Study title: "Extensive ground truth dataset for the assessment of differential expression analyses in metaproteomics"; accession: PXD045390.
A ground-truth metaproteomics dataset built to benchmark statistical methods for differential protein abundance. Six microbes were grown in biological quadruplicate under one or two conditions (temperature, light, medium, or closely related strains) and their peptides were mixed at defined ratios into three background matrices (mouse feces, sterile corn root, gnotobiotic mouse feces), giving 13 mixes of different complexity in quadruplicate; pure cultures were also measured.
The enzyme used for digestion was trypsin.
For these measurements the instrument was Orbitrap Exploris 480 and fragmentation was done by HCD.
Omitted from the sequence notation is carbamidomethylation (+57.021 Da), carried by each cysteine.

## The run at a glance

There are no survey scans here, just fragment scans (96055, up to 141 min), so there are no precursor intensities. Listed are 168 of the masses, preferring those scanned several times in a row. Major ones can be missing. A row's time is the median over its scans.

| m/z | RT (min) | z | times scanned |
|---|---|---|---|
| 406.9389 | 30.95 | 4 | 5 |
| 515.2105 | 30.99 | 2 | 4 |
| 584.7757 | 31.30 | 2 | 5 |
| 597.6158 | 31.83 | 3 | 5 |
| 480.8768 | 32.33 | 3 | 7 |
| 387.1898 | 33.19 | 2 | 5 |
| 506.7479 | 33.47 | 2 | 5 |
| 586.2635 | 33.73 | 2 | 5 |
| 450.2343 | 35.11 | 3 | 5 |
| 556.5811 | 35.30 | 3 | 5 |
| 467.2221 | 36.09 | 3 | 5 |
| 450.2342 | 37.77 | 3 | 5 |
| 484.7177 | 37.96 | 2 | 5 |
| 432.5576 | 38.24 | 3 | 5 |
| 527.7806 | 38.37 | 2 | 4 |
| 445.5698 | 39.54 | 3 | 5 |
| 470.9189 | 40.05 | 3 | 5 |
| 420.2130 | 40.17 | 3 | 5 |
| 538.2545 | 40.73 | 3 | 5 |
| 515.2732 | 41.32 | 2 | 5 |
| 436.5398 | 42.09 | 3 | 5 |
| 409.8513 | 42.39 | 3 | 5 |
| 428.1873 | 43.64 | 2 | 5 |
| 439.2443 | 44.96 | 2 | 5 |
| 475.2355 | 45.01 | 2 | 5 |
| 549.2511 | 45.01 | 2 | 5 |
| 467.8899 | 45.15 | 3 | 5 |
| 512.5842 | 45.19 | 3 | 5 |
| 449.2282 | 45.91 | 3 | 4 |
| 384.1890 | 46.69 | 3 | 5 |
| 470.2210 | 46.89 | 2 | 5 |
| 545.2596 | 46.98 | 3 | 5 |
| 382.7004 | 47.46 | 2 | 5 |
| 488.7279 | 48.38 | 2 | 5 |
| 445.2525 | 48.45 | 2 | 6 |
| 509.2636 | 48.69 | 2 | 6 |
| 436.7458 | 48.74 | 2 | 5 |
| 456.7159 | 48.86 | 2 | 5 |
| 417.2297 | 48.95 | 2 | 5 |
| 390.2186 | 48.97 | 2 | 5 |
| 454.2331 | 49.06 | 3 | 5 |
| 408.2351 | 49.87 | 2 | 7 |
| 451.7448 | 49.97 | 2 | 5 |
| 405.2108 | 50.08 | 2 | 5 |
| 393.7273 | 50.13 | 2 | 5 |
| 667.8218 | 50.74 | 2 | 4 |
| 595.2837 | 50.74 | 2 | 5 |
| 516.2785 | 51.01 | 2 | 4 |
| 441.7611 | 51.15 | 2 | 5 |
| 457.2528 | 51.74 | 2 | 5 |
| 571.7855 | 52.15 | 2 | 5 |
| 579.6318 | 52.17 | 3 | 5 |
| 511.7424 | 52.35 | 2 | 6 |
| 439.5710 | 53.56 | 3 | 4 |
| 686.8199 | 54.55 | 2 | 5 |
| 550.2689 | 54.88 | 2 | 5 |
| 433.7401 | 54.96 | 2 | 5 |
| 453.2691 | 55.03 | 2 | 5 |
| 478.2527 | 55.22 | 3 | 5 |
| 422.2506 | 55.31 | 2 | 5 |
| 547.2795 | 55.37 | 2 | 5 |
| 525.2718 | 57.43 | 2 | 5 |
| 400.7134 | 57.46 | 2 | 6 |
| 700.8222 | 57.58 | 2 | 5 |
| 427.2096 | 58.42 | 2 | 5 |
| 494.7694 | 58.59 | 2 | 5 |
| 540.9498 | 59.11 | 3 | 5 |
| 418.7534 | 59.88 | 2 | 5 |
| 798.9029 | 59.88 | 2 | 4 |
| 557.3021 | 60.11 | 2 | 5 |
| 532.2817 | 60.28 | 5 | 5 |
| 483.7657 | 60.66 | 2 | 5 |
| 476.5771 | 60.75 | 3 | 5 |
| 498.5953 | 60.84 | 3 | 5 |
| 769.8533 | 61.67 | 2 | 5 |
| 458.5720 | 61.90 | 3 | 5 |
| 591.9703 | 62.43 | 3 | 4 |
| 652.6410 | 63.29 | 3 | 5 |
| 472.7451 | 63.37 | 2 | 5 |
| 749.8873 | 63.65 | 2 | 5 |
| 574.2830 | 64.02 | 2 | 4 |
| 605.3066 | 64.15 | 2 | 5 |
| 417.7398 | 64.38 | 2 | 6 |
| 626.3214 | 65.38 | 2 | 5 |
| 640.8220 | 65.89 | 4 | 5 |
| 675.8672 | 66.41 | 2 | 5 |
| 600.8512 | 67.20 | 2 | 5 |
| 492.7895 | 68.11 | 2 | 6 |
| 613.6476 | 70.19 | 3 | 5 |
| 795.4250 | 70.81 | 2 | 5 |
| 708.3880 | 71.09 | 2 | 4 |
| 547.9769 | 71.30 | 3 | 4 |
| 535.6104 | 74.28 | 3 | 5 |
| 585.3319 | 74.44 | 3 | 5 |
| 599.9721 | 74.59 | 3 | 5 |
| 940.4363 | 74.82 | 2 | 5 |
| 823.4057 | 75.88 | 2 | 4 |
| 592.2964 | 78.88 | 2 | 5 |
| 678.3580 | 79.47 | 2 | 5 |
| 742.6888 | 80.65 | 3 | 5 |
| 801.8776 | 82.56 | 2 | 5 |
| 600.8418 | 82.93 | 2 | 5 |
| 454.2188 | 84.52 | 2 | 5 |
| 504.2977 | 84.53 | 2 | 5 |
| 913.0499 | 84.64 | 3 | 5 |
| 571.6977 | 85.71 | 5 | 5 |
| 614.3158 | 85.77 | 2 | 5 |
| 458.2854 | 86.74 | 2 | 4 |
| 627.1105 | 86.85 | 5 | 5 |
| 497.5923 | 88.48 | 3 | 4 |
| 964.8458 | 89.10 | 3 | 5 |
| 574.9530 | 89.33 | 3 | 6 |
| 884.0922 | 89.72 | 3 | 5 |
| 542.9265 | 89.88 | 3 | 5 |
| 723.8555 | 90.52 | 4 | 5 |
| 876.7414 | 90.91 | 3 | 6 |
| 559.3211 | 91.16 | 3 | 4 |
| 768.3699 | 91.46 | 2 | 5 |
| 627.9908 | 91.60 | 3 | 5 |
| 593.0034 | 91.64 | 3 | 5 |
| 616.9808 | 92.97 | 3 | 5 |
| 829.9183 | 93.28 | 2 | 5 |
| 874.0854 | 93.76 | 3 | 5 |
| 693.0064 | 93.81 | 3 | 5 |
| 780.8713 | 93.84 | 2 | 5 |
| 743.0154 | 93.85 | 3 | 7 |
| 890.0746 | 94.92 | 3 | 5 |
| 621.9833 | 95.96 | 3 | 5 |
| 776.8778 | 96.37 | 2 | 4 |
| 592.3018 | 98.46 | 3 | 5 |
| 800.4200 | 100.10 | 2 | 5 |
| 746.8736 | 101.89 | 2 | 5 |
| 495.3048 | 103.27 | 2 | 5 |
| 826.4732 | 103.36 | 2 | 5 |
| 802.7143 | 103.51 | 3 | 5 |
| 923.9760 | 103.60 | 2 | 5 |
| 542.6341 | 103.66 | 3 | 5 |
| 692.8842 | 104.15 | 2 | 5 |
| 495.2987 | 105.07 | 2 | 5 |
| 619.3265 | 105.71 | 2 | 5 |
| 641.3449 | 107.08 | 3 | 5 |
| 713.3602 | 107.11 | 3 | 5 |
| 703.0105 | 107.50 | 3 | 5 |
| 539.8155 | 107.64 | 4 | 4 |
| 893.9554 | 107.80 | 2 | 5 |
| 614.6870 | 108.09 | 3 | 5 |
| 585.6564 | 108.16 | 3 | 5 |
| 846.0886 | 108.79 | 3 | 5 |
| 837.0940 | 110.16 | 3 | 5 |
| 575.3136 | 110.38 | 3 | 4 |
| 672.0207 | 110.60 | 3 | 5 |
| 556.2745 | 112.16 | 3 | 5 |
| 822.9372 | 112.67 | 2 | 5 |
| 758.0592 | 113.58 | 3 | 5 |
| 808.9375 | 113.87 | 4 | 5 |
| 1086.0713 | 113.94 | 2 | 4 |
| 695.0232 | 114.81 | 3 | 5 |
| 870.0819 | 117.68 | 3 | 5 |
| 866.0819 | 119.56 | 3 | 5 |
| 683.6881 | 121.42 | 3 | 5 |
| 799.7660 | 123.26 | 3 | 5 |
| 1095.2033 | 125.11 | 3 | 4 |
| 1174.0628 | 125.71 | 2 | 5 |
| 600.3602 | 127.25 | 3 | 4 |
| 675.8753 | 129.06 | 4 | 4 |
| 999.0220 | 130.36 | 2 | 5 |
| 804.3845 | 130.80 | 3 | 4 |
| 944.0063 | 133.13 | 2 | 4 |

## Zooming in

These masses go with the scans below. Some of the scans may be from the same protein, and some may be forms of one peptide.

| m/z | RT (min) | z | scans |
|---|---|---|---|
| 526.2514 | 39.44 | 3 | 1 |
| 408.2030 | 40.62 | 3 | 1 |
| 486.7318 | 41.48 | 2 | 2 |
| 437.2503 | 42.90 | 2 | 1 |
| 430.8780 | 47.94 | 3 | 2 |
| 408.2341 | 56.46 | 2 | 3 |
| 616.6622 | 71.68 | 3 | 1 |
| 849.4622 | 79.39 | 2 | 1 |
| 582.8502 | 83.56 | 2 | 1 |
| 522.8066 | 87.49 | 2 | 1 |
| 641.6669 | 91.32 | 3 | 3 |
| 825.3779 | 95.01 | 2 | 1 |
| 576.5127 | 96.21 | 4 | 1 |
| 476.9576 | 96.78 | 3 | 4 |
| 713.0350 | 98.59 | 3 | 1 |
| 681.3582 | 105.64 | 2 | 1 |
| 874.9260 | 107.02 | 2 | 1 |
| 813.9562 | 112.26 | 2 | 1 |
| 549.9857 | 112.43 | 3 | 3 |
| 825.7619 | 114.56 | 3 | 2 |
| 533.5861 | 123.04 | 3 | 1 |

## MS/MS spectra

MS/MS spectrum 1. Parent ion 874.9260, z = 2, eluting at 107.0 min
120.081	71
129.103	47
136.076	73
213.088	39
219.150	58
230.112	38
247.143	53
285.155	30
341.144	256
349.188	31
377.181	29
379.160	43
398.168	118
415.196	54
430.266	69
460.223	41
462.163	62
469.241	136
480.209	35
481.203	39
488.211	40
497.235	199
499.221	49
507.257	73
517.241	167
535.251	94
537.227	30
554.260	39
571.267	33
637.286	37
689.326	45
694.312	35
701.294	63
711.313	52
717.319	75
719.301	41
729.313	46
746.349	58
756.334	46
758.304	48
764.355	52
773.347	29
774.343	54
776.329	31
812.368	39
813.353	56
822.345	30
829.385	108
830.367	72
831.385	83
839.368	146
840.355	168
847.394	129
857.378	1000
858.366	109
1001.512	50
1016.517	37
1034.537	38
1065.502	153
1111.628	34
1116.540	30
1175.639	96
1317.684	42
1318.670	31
Call: unassigned

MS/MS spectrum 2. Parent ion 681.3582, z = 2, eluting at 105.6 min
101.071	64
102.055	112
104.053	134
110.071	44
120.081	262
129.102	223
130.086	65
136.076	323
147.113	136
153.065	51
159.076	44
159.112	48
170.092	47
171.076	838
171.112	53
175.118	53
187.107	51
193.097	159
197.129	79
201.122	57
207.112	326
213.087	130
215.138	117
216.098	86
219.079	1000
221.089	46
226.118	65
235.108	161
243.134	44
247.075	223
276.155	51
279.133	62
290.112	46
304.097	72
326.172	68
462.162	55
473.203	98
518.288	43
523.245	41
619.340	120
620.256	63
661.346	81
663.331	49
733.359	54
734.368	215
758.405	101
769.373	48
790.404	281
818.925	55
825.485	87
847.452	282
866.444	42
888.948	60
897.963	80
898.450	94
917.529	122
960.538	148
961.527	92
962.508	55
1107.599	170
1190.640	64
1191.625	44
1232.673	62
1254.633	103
Call: GTGWDEKSAAVIK, possible, 60%
Protein: Uncharacterized protein (CHLRE_12g545900v5, A0A2K3D6K0, Chlamydomonas reinhardtii), if the peptide is right
Ions assigned:
m/z 102.055: immonium E
m/z 129.102: y1-18
m/z 130.086: y1-17
m/z 147.113: y1
m/z 159.076: b2
m/z 216.098: b3
m/z 960.538: y9
Looks chimeric with: DMGGTPDLM[Oxidation]FIIDTNKEK/3 at m/z 680.99, with b2 247.075, y2 276.155, b3 304.097, b5 462.162, y5 619.340, y6 734.368, y7 847.452, y9 1107.599, y10 1254.633

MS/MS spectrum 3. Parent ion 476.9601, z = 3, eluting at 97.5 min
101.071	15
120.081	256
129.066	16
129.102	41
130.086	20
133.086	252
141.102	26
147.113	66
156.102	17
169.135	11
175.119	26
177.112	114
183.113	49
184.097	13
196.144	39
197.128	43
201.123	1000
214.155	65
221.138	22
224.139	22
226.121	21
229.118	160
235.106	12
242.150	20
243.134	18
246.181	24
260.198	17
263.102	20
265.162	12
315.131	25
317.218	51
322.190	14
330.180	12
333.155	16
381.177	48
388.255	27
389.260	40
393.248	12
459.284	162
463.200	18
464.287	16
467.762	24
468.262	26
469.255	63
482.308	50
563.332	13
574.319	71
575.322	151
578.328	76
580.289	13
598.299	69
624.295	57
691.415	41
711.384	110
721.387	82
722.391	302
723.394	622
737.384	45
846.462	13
Call: unassigned

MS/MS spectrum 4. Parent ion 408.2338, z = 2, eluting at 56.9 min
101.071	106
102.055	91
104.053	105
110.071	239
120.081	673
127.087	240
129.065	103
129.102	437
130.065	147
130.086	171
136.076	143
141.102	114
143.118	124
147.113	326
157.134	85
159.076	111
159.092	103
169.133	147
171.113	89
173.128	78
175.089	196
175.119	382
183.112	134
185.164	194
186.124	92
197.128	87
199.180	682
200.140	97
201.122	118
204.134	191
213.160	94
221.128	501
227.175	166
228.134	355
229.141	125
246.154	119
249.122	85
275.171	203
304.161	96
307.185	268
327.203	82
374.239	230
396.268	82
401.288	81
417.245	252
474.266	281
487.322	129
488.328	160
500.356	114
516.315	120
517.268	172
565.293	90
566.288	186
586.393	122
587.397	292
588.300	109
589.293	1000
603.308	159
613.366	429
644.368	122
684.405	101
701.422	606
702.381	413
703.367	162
Call: not identified
A peptide near this m/z would explain some peaks: INVIVAGK/2 at m/z 407.26, with y1 147.113, y2 204.134, b2 228.134, y3 275.171, b3 327.203, y4 374.239, y5 487.322, y6 586.393

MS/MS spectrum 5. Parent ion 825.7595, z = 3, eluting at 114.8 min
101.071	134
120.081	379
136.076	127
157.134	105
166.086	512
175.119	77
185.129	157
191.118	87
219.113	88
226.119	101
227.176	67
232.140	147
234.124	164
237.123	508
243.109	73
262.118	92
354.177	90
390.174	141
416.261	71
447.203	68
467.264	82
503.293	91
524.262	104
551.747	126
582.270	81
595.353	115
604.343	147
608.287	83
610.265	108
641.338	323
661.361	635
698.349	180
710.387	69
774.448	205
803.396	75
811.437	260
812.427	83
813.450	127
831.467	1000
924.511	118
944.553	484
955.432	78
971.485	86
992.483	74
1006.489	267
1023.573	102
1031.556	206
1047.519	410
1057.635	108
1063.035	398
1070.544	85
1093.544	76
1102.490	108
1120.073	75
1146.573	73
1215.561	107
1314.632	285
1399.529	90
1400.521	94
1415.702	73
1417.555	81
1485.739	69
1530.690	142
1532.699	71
Call: no confident match
A peptide near this m/z would explain some peaks: NFQGYTTDDCNTLIGLGTSAIGR/3 at m/z 825.38, with y1 175.119, y2 232.140, b2 262.118, b3 390.174, y4 416.261, y5 503.293, y6 604.343, b5 610.265, y7 661.361, y8 774.448, y9 831.467, y10 944.553, y11 1057.635

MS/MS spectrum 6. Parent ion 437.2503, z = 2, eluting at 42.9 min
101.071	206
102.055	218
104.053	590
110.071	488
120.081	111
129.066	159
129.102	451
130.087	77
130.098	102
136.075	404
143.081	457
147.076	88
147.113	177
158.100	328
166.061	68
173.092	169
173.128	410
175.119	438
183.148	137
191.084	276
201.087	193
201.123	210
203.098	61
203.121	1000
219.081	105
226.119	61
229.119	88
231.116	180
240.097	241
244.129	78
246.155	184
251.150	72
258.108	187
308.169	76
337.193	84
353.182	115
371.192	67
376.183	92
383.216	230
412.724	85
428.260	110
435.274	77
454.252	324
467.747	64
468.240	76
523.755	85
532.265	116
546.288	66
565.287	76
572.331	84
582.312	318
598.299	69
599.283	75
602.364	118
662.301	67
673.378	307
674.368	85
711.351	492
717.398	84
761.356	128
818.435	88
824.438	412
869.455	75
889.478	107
Call: TVTHIFR, probable, 95%
Protein: SnoaL-like domain-containing protein (RL0526, Q1MLY4, Rhizobium johnstonii)
Ions assigned:
m/z 110.071: immonium H
m/z 120.081: immonium F
m/z 173.128: a2
m/z 175.119: y1
m/z 201.123: b2
m/z 337.193: y5(2+)
m/z 435.274: y3
m/z 572.331: y4
m/z 673.378: y5

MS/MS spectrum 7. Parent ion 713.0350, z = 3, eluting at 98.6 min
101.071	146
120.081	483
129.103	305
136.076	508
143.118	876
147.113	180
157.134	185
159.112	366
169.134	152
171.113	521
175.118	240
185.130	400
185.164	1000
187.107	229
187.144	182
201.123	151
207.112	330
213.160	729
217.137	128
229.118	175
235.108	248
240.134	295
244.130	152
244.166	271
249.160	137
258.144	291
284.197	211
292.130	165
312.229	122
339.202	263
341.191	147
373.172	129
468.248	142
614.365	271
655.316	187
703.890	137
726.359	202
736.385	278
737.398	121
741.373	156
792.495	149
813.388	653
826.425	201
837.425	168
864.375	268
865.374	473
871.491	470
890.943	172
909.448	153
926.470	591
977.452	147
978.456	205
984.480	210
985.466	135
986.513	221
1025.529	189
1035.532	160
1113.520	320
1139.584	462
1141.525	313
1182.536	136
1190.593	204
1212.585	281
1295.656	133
Call: GISVEGIADGVNVLSAANEHGK, confident, 99%
Protein: DNA double-strand break repair (pRL120269, Q1M4J0, Rhizobium johnstonii)
Ions assigned:
m/z 129.103: y1-18
m/z 143.118: a2
m/z 147.113: y1
m/z 171.113: b2
m/z 187.107: y2-17
m/z 240.134: b3-18
m/z 258.144: b3
m/z 339.202: b4-18
m/z 341.191: y3
m/z 373.172: internal SVEG
m/z 468.248: b5-18
m/z 655.316: y6
m/z 726.359: y7
m/z 741.373: y15(2+)
m/z 813.388: y8
m/z 826.425: y17(2+)
m/z 890.943: y18(2+)
m/z 909.448: y9-17
m/z 926.470: y9
m/z 1025.529: y10
m/z 1139.584: y11
m/z 1295.656: y13

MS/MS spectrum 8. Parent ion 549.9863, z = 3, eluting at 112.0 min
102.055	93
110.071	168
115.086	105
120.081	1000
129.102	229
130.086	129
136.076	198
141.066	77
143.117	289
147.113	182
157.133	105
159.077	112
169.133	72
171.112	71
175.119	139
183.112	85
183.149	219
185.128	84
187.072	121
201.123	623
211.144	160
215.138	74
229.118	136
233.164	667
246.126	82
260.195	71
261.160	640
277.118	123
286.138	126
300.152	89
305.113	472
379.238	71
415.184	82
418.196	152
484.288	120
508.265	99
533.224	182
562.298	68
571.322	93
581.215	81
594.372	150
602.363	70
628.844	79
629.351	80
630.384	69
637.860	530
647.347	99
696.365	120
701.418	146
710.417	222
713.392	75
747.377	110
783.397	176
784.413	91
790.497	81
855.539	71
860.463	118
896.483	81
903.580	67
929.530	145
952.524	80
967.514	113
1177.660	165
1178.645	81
Call: FLIPPLALSPDHSLK, confident, 99%
Protein: beta-lactamase (pRL110477, Q1M5Q9, Rhizobium johnstonii)
Ions assigned:
m/z 110.071: immonium H
m/z 120.081: immonium F
m/z 129.102: y1-18
m/z 130.086: y1-17
m/z 147.113: y1
m/z 157.133: internal LA-28
m/z 183.112: internal LS-18
m/z 183.149: internal IP-28
m/z 185.128: internal LA
m/z 201.123: internal LS
m/z 211.144: internal IP
m/z 233.164: a2
m/z 260.195: y2
m/z 261.160: b2
m/z 484.288: y4
m/z 628.844: y12-18(2+)
m/z 629.351: y12-17(2+)
m/z 637.860: y12(2+)
m/z 696.365: y6
m/z 783.397: y7
m/z 896.483: y8
m/z 967.514: y9
m/z 1177.660: y11

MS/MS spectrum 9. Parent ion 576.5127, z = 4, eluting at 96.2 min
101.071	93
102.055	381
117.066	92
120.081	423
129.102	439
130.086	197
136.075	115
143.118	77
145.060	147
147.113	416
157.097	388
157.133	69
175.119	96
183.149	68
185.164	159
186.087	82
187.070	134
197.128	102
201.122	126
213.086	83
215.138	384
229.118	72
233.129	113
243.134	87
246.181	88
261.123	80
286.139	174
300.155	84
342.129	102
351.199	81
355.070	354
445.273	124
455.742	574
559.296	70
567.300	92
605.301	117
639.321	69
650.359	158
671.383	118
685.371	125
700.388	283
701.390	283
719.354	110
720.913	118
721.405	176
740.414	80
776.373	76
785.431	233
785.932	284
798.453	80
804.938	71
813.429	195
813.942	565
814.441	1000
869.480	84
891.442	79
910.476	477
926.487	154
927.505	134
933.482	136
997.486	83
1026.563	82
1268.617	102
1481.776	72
Call: none found

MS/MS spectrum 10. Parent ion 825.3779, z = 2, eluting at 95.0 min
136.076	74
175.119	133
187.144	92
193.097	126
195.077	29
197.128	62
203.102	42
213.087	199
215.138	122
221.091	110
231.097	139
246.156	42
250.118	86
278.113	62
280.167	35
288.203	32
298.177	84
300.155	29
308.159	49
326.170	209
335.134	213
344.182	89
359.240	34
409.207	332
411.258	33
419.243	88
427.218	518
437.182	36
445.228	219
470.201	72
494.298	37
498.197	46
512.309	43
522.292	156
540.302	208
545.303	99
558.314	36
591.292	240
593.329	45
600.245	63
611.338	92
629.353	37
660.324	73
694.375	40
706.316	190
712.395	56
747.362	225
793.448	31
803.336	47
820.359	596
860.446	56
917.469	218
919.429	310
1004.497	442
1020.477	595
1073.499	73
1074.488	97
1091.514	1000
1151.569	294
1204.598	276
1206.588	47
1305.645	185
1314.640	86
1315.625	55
Call: GYNYFSGLSDGEIAR with an M+1 precursor, probable, 90%
Protein: DNAJ chaperone family protein (RL4350, Q1MB48, Rhizobium johnstonii)
Ions assigned:
m/z 136.076: immonium Y
m/z 175.119: y1
m/z 193.097: a2
m/z 221.091: b2
m/z 246.156: y2
m/z 300.155: internal GEI
m/z 335.134: b3
m/z 359.240: y3
m/z 470.201: a4
m/z 498.197: b4
m/z 545.303: y5
m/z 660.324: y6
m/z 747.362: y7
m/z 860.446: y8
m/z 917.469: y9
m/z 1004.497: y10
m/z 1151.569: y11
m/z 1314.640: y12

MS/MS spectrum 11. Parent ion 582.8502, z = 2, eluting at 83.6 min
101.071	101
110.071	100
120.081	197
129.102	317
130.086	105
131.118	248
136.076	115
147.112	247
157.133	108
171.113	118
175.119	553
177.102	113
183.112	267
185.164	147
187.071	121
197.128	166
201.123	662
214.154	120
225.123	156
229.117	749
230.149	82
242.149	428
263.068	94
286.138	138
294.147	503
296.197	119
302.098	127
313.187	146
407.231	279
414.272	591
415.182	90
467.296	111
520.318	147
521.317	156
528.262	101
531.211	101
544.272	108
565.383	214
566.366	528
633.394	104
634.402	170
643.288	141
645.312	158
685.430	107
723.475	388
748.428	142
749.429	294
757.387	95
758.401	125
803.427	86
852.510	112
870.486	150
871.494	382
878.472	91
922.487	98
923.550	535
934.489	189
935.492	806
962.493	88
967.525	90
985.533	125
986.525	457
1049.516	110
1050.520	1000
Call: IQAEPLVPGLK, probable, 85%
Protein: Conserved hypothetical exported protein (pRL120059, Q1M544, Rhizobium johnstonii)
Ions assigned:
m/z 101.071: immonium Q
m/z 129.102: y1-18
m/z 130.086: y1-17
m/z 147.112: y1
m/z 214.154: a2
m/z 225.123: b2-17
m/z 242.149: b2
m/z 313.187: b3
m/z 414.272: y4
m/z 723.475: y7
m/z 852.510: y8
m/z 923.550: y9
Looks chimeric with: IDGEDLLIM[Oxidation]K/2 at m/z 581.80, with b2 229.117, b3 286.138, y2 294.147, y3 407.231, b4 415.182, y4 520.318, y5 633.394, b6 643.288, y6 748.428, y8 934.489, y9 1049.516

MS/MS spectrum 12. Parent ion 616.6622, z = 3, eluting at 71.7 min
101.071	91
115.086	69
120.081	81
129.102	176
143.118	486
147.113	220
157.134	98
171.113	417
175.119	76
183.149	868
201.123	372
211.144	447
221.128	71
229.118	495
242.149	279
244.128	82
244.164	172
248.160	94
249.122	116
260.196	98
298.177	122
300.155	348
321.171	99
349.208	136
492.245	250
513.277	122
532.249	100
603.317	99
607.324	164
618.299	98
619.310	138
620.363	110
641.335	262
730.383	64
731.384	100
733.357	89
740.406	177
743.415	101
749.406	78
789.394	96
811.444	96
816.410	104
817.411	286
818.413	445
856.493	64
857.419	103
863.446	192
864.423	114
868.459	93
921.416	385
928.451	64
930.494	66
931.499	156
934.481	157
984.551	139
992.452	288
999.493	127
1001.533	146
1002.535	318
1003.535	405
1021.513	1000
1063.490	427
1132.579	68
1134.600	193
Call: no confident match
A peptide near this m/z would explain some peaks: AVAAGMNPM[Oxidation]DLK/2 at m/z 617.30, with y1 147.113, b2 171.113, b3 242.149, y2 260.196, y5 619.310, y6 733.357, y8 921.416, y9 992.452, y10 1063.490

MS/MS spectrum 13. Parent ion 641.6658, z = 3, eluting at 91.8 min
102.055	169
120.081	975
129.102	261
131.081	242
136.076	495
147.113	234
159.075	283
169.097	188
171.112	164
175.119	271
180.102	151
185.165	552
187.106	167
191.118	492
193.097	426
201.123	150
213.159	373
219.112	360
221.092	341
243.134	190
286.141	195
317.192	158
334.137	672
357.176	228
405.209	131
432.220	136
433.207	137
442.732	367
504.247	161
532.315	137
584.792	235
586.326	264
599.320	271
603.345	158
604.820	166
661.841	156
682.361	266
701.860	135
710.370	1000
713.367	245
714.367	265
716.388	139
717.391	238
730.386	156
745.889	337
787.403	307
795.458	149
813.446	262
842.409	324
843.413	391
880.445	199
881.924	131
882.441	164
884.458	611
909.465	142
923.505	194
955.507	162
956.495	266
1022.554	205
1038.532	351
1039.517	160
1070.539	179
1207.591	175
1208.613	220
Call: FADVAPNGIDQLHLDAAR, confident, 99%
Protein: DNA double-strand break repair (pRL120269, Q1M4J0, Rhizobium johnstonii)
Ions assigned:
m/z 120.081: immonium F
m/z 175.119: y1
m/z 191.118: a2
m/z 219.112: b2
m/z 286.141: internal ADV
m/z 317.192: y3
m/z 334.137: b3
m/z 357.176: internal IDQ
m/z 432.220: y4
m/z 433.207: b4
m/z 504.247: b5
m/z 604.820: y11(2+)
m/z 661.841: y12(2+)
m/z 682.361: y6
m/z 701.860: y13-17(2+)
m/z 710.370: y13(2+)
m/z 745.889: y14(2+)
m/z 923.505: y8
m/z 1038.532: y9
Looks chimeric with: IVFSPTAPTEYNASLNAK/3 at m/z 641.67, with y1 147.113, b2 213.159, y6 603.345, y7 717.391, b8 813.446, y11 1207.591

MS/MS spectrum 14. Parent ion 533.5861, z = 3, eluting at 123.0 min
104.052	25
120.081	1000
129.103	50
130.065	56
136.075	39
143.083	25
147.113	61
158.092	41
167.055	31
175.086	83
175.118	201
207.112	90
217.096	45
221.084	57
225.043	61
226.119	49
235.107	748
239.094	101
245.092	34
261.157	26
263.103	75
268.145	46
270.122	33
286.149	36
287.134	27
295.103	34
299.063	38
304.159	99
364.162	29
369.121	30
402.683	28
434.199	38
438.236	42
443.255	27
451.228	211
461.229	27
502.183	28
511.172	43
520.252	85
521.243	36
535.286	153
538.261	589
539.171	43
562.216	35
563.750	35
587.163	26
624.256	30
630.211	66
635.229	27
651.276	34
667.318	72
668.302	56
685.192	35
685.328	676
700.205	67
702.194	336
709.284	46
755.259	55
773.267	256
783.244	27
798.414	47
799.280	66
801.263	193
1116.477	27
Call: none found

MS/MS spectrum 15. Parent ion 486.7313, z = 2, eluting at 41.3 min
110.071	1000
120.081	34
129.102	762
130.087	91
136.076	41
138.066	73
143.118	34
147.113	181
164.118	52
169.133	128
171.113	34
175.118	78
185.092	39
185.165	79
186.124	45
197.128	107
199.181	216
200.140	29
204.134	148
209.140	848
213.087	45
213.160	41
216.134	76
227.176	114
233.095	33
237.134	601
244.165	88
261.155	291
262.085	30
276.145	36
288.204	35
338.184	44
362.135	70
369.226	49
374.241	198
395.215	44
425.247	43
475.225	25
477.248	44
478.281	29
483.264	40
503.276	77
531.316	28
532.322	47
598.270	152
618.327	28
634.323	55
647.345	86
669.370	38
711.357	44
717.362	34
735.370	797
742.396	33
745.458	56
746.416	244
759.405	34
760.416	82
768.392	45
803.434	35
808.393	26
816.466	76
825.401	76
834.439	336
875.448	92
Call: not identified
A peptide near this m/z would explain some peaks: HVTMELGGK/2 at m/z 486.25, with y1 147.113, y2 204.134, b2 237.134, y3 261.155, b3 338.184, y4 374.241, y6 634.323, y7 735.370, y8 834.439

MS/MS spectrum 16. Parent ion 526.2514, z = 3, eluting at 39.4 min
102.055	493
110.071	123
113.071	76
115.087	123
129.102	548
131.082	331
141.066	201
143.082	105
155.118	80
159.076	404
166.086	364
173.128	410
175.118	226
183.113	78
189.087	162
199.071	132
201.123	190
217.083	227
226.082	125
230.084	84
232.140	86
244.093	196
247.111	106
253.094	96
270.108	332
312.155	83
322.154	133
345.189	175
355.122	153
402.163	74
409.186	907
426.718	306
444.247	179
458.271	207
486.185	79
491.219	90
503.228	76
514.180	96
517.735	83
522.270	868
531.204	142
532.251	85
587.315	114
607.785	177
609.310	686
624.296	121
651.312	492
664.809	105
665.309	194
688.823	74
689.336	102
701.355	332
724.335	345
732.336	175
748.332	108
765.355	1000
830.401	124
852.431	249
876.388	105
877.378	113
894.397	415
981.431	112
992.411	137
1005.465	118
Call: LSELENSDEEAGRK, probable, 90%
Protein: DNA double-strand break repair (pRL120269, Q1M4J0, Rhizobium johnstonii)
Ions assigned:
m/z 102.055: immonium E
m/z 129.102: y1-18
m/z 173.128: a2
m/z 183.113: b2-18
m/z 201.123: b2
m/z 312.155: b3-18
m/z 345.189: y6(2+)
m/z 503.228: y9(2+)
m/z 624.296: y11(2+)
m/z 688.823: y12(2+)
m/z 732.336: y13(2+)
m/z 1005.465: y9
Looks chimeric with: ASENELSM[Oxidation]R/2 at m/z 526.74, with b2 159.076, y1 175.118, y2 322.154, b4 402.163, y3 409.186, y4 522.270, b5 531.204, y5 651.312, y6 765.355, y7 894.397, y8 981.431

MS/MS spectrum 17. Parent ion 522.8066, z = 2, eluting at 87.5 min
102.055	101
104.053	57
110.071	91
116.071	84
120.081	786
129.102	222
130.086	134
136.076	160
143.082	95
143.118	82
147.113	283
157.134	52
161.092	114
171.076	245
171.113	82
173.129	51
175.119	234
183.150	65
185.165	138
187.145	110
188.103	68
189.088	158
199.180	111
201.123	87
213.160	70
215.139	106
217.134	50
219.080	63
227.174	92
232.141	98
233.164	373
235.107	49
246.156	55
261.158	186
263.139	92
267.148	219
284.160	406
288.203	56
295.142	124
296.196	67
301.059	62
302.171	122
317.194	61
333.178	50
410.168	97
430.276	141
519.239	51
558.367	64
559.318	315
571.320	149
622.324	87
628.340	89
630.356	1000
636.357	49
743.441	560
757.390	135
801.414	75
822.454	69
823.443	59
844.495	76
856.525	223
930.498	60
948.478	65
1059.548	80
Call: STLLAELAAR, confident, 99%
Protein: NadR/Ttd14 AAA domain-containing protein (RL2802, Q1MFI2, Rhizobium johnstonii)
Ions assigned:
m/z 102.055: immonium E
m/z 161.092: a2
m/z 171.076: b2-18
m/z 175.119: y1
m/z 189.088: b2
m/z 246.156: y2
m/z 284.160: b3-18
m/z 302.171: b3
m/z 317.194: y3
m/z 430.276: y4
m/z 559.318: y5
m/z 630.356: y6
m/z 743.441: y7
m/z 856.525: y8

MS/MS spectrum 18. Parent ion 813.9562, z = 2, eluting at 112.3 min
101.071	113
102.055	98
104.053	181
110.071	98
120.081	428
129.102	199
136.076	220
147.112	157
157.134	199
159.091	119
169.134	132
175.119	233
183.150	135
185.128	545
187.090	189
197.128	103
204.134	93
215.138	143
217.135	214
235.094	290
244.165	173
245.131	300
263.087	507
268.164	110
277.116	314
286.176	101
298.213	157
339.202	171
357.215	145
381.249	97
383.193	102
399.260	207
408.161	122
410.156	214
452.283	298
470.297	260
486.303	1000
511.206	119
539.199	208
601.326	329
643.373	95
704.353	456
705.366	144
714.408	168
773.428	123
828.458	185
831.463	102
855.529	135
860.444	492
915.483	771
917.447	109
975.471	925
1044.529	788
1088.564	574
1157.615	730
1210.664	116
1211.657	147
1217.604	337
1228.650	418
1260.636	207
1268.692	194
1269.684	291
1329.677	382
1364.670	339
Call: ALLTALESNIDPTIR, confident, 99%
Protein: Ribose import ATP-binding protein RbsA 2 (rbsA2, Q1M5X4, Rhizobium johnstonii)
Ions assigned:
m/z 102.055: immonium E
m/z 157.134: a2
m/z 175.119: y1
m/z 185.128: b2
m/z 197.128: internal LT-18
m/z 215.138: internal LT
m/z 268.164: internal LTA-18
m/z 286.176: internal LTA
m/z 298.213: b3
m/z 381.249: b4-18
m/z 399.260: b4
m/z 452.283: b5-18
m/z 470.297: b5
m/z 486.303: y4
m/z 601.326: y5
m/z 714.408: y6
m/z 828.458: y7
m/z 915.483: y8
m/z 1044.529: y9
m/z 1157.615: y10
m/z 1228.650: y11

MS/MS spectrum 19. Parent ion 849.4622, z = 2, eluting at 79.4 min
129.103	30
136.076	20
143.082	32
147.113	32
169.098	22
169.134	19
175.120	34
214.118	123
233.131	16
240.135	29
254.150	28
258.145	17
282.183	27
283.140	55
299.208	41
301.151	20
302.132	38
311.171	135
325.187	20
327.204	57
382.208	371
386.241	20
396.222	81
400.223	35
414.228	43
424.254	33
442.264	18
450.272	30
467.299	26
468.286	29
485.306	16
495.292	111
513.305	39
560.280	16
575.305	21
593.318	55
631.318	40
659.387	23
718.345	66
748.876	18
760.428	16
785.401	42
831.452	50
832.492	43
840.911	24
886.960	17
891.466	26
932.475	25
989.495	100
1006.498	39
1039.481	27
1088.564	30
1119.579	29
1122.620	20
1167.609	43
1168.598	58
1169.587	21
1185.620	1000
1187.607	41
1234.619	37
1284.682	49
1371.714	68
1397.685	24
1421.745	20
Call: AAALSVPVGTLSGGNQQK, confident, 99%
Protein: Ribose import ATP-binding protein RbsA 2 (rbsA2, Q1M5X4, Rhizobium johnstonii)
Ions assigned:
m/z 129.103: y1-18
m/z 143.082: b2
m/z 147.113: y1
m/z 214.118: b3
m/z 254.150: internal PVG
m/z 258.145: y2-17
m/z 299.208: a4
m/z 327.204: b4
m/z 386.241: a5
m/z 396.222: b5-18
m/z 414.228: b5
m/z 485.306: a6
m/z 495.292: b6-18
m/z 513.305: b6
m/z 593.318: y12(2+)
m/z 631.318: y6
m/z 718.345: y7
m/z 932.475: y9
m/z 989.495: y10
m/z 1088.564: y11
m/z 1167.609: y12-18
m/z 1168.598: y12-17
m/z 1185.620: y12
m/z 1284.682: y13
m/z 1371.714: y14

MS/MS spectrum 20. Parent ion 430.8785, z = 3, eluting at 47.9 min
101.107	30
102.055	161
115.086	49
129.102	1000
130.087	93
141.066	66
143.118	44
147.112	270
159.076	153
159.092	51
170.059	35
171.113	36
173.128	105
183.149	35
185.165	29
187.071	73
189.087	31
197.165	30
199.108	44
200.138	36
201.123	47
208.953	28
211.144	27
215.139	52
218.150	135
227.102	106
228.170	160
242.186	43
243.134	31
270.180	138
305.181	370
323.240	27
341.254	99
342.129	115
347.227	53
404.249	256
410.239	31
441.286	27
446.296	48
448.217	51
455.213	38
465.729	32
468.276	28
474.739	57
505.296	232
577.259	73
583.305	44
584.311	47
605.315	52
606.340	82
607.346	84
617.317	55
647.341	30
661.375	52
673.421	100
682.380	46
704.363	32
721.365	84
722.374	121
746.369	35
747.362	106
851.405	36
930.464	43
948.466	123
Call: unknown
A peptide near this m/z would explain some peaks: VKIPEDTTVSAK/3 at m/z 429.91, with y1 147.112, y2 218.150, b2 228.170, y3 305.181, b3 341.254, y4 404.249, y5 505.296, b6 682.380

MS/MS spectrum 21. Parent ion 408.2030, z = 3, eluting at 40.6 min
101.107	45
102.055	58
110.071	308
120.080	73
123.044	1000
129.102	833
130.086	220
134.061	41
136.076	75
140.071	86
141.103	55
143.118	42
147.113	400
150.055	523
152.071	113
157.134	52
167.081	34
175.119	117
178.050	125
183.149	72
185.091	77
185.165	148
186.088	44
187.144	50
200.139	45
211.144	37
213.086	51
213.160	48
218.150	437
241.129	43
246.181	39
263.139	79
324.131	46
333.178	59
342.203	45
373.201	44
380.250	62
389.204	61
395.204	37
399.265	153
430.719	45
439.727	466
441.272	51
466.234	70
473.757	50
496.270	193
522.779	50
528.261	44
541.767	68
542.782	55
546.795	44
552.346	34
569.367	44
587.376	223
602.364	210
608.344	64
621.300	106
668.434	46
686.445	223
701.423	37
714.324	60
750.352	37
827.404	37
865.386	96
Call: not identified

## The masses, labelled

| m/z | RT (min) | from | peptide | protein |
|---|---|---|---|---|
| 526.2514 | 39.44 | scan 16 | LSELENSDEEAGRK | DNA double-strand break repair (Q1M4J0) |
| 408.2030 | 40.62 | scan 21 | no label | - |
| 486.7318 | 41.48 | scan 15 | no label | - |
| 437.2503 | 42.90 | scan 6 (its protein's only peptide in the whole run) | TVTHIFR | SnoaL-like domain-containing protein (Q1MLY4) (rests on one peptide) |
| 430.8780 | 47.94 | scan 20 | no label | - |
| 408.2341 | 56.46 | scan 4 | no label | - |
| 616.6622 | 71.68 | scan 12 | no label | - |
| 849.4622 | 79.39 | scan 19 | AAALSVPVGTLSGGNQQK | rbsA2 |
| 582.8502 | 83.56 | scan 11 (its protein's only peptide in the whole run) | IQAEPLVPGLK | Conserved hypothetical exported protein (Q1M544) (rests on one peptide) |
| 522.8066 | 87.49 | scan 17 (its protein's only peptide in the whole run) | STLLAELAAR | NadR/Ttd14 AAA domain-containing protein (Q1MFI2) (rests on one peptide) |
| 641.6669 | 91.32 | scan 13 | FADVAPNGIDQLHLDAAR | DNA double-strand break repair (Q1M4J0) |
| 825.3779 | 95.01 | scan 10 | GYNYFSGLSDGEIAR with an M+1 precursor | DNAJ chaperone family protein (Q1MB48) |
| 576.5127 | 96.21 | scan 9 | no label | - |
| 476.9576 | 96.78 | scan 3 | no label | - |
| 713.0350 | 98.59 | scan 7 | GISVEGIADGVNVLSAANEHGK | DNA double-strand break repair (Q1M4J0) |
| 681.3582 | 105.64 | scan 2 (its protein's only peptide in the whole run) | GTGWDEKSAAVIK (uncertain) | Uncharacterized protein (A0A2K3D6K0), if the peptide is right (rests on one peptide) |
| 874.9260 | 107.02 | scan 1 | no label | - |
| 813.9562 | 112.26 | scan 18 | ALLTALESNIDPTIR | rbsA2 |
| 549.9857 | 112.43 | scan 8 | FLIPPLALSPDHSLK | beta-lactamase (Q1M5Q9) |
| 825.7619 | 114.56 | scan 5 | no label | - |
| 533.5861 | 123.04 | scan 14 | no label | - |

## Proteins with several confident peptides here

- Scans 7, 13 and 16: 3 peptides of DNA double-strand break repair (pRL120269, Q1M4J0, Rhizobium johnstonii). These scans cover residues 18-39, 242-255 and 527-544 of its 875 residues.
- Scans 18 and 19: 2 peptides of Ribose import ATP-binding protein RbsA 2 (rbsA2, Q1M5X4, Rhizobium johnstonii). These scans cover residues 141-155 and 403-420 of its 512 residues.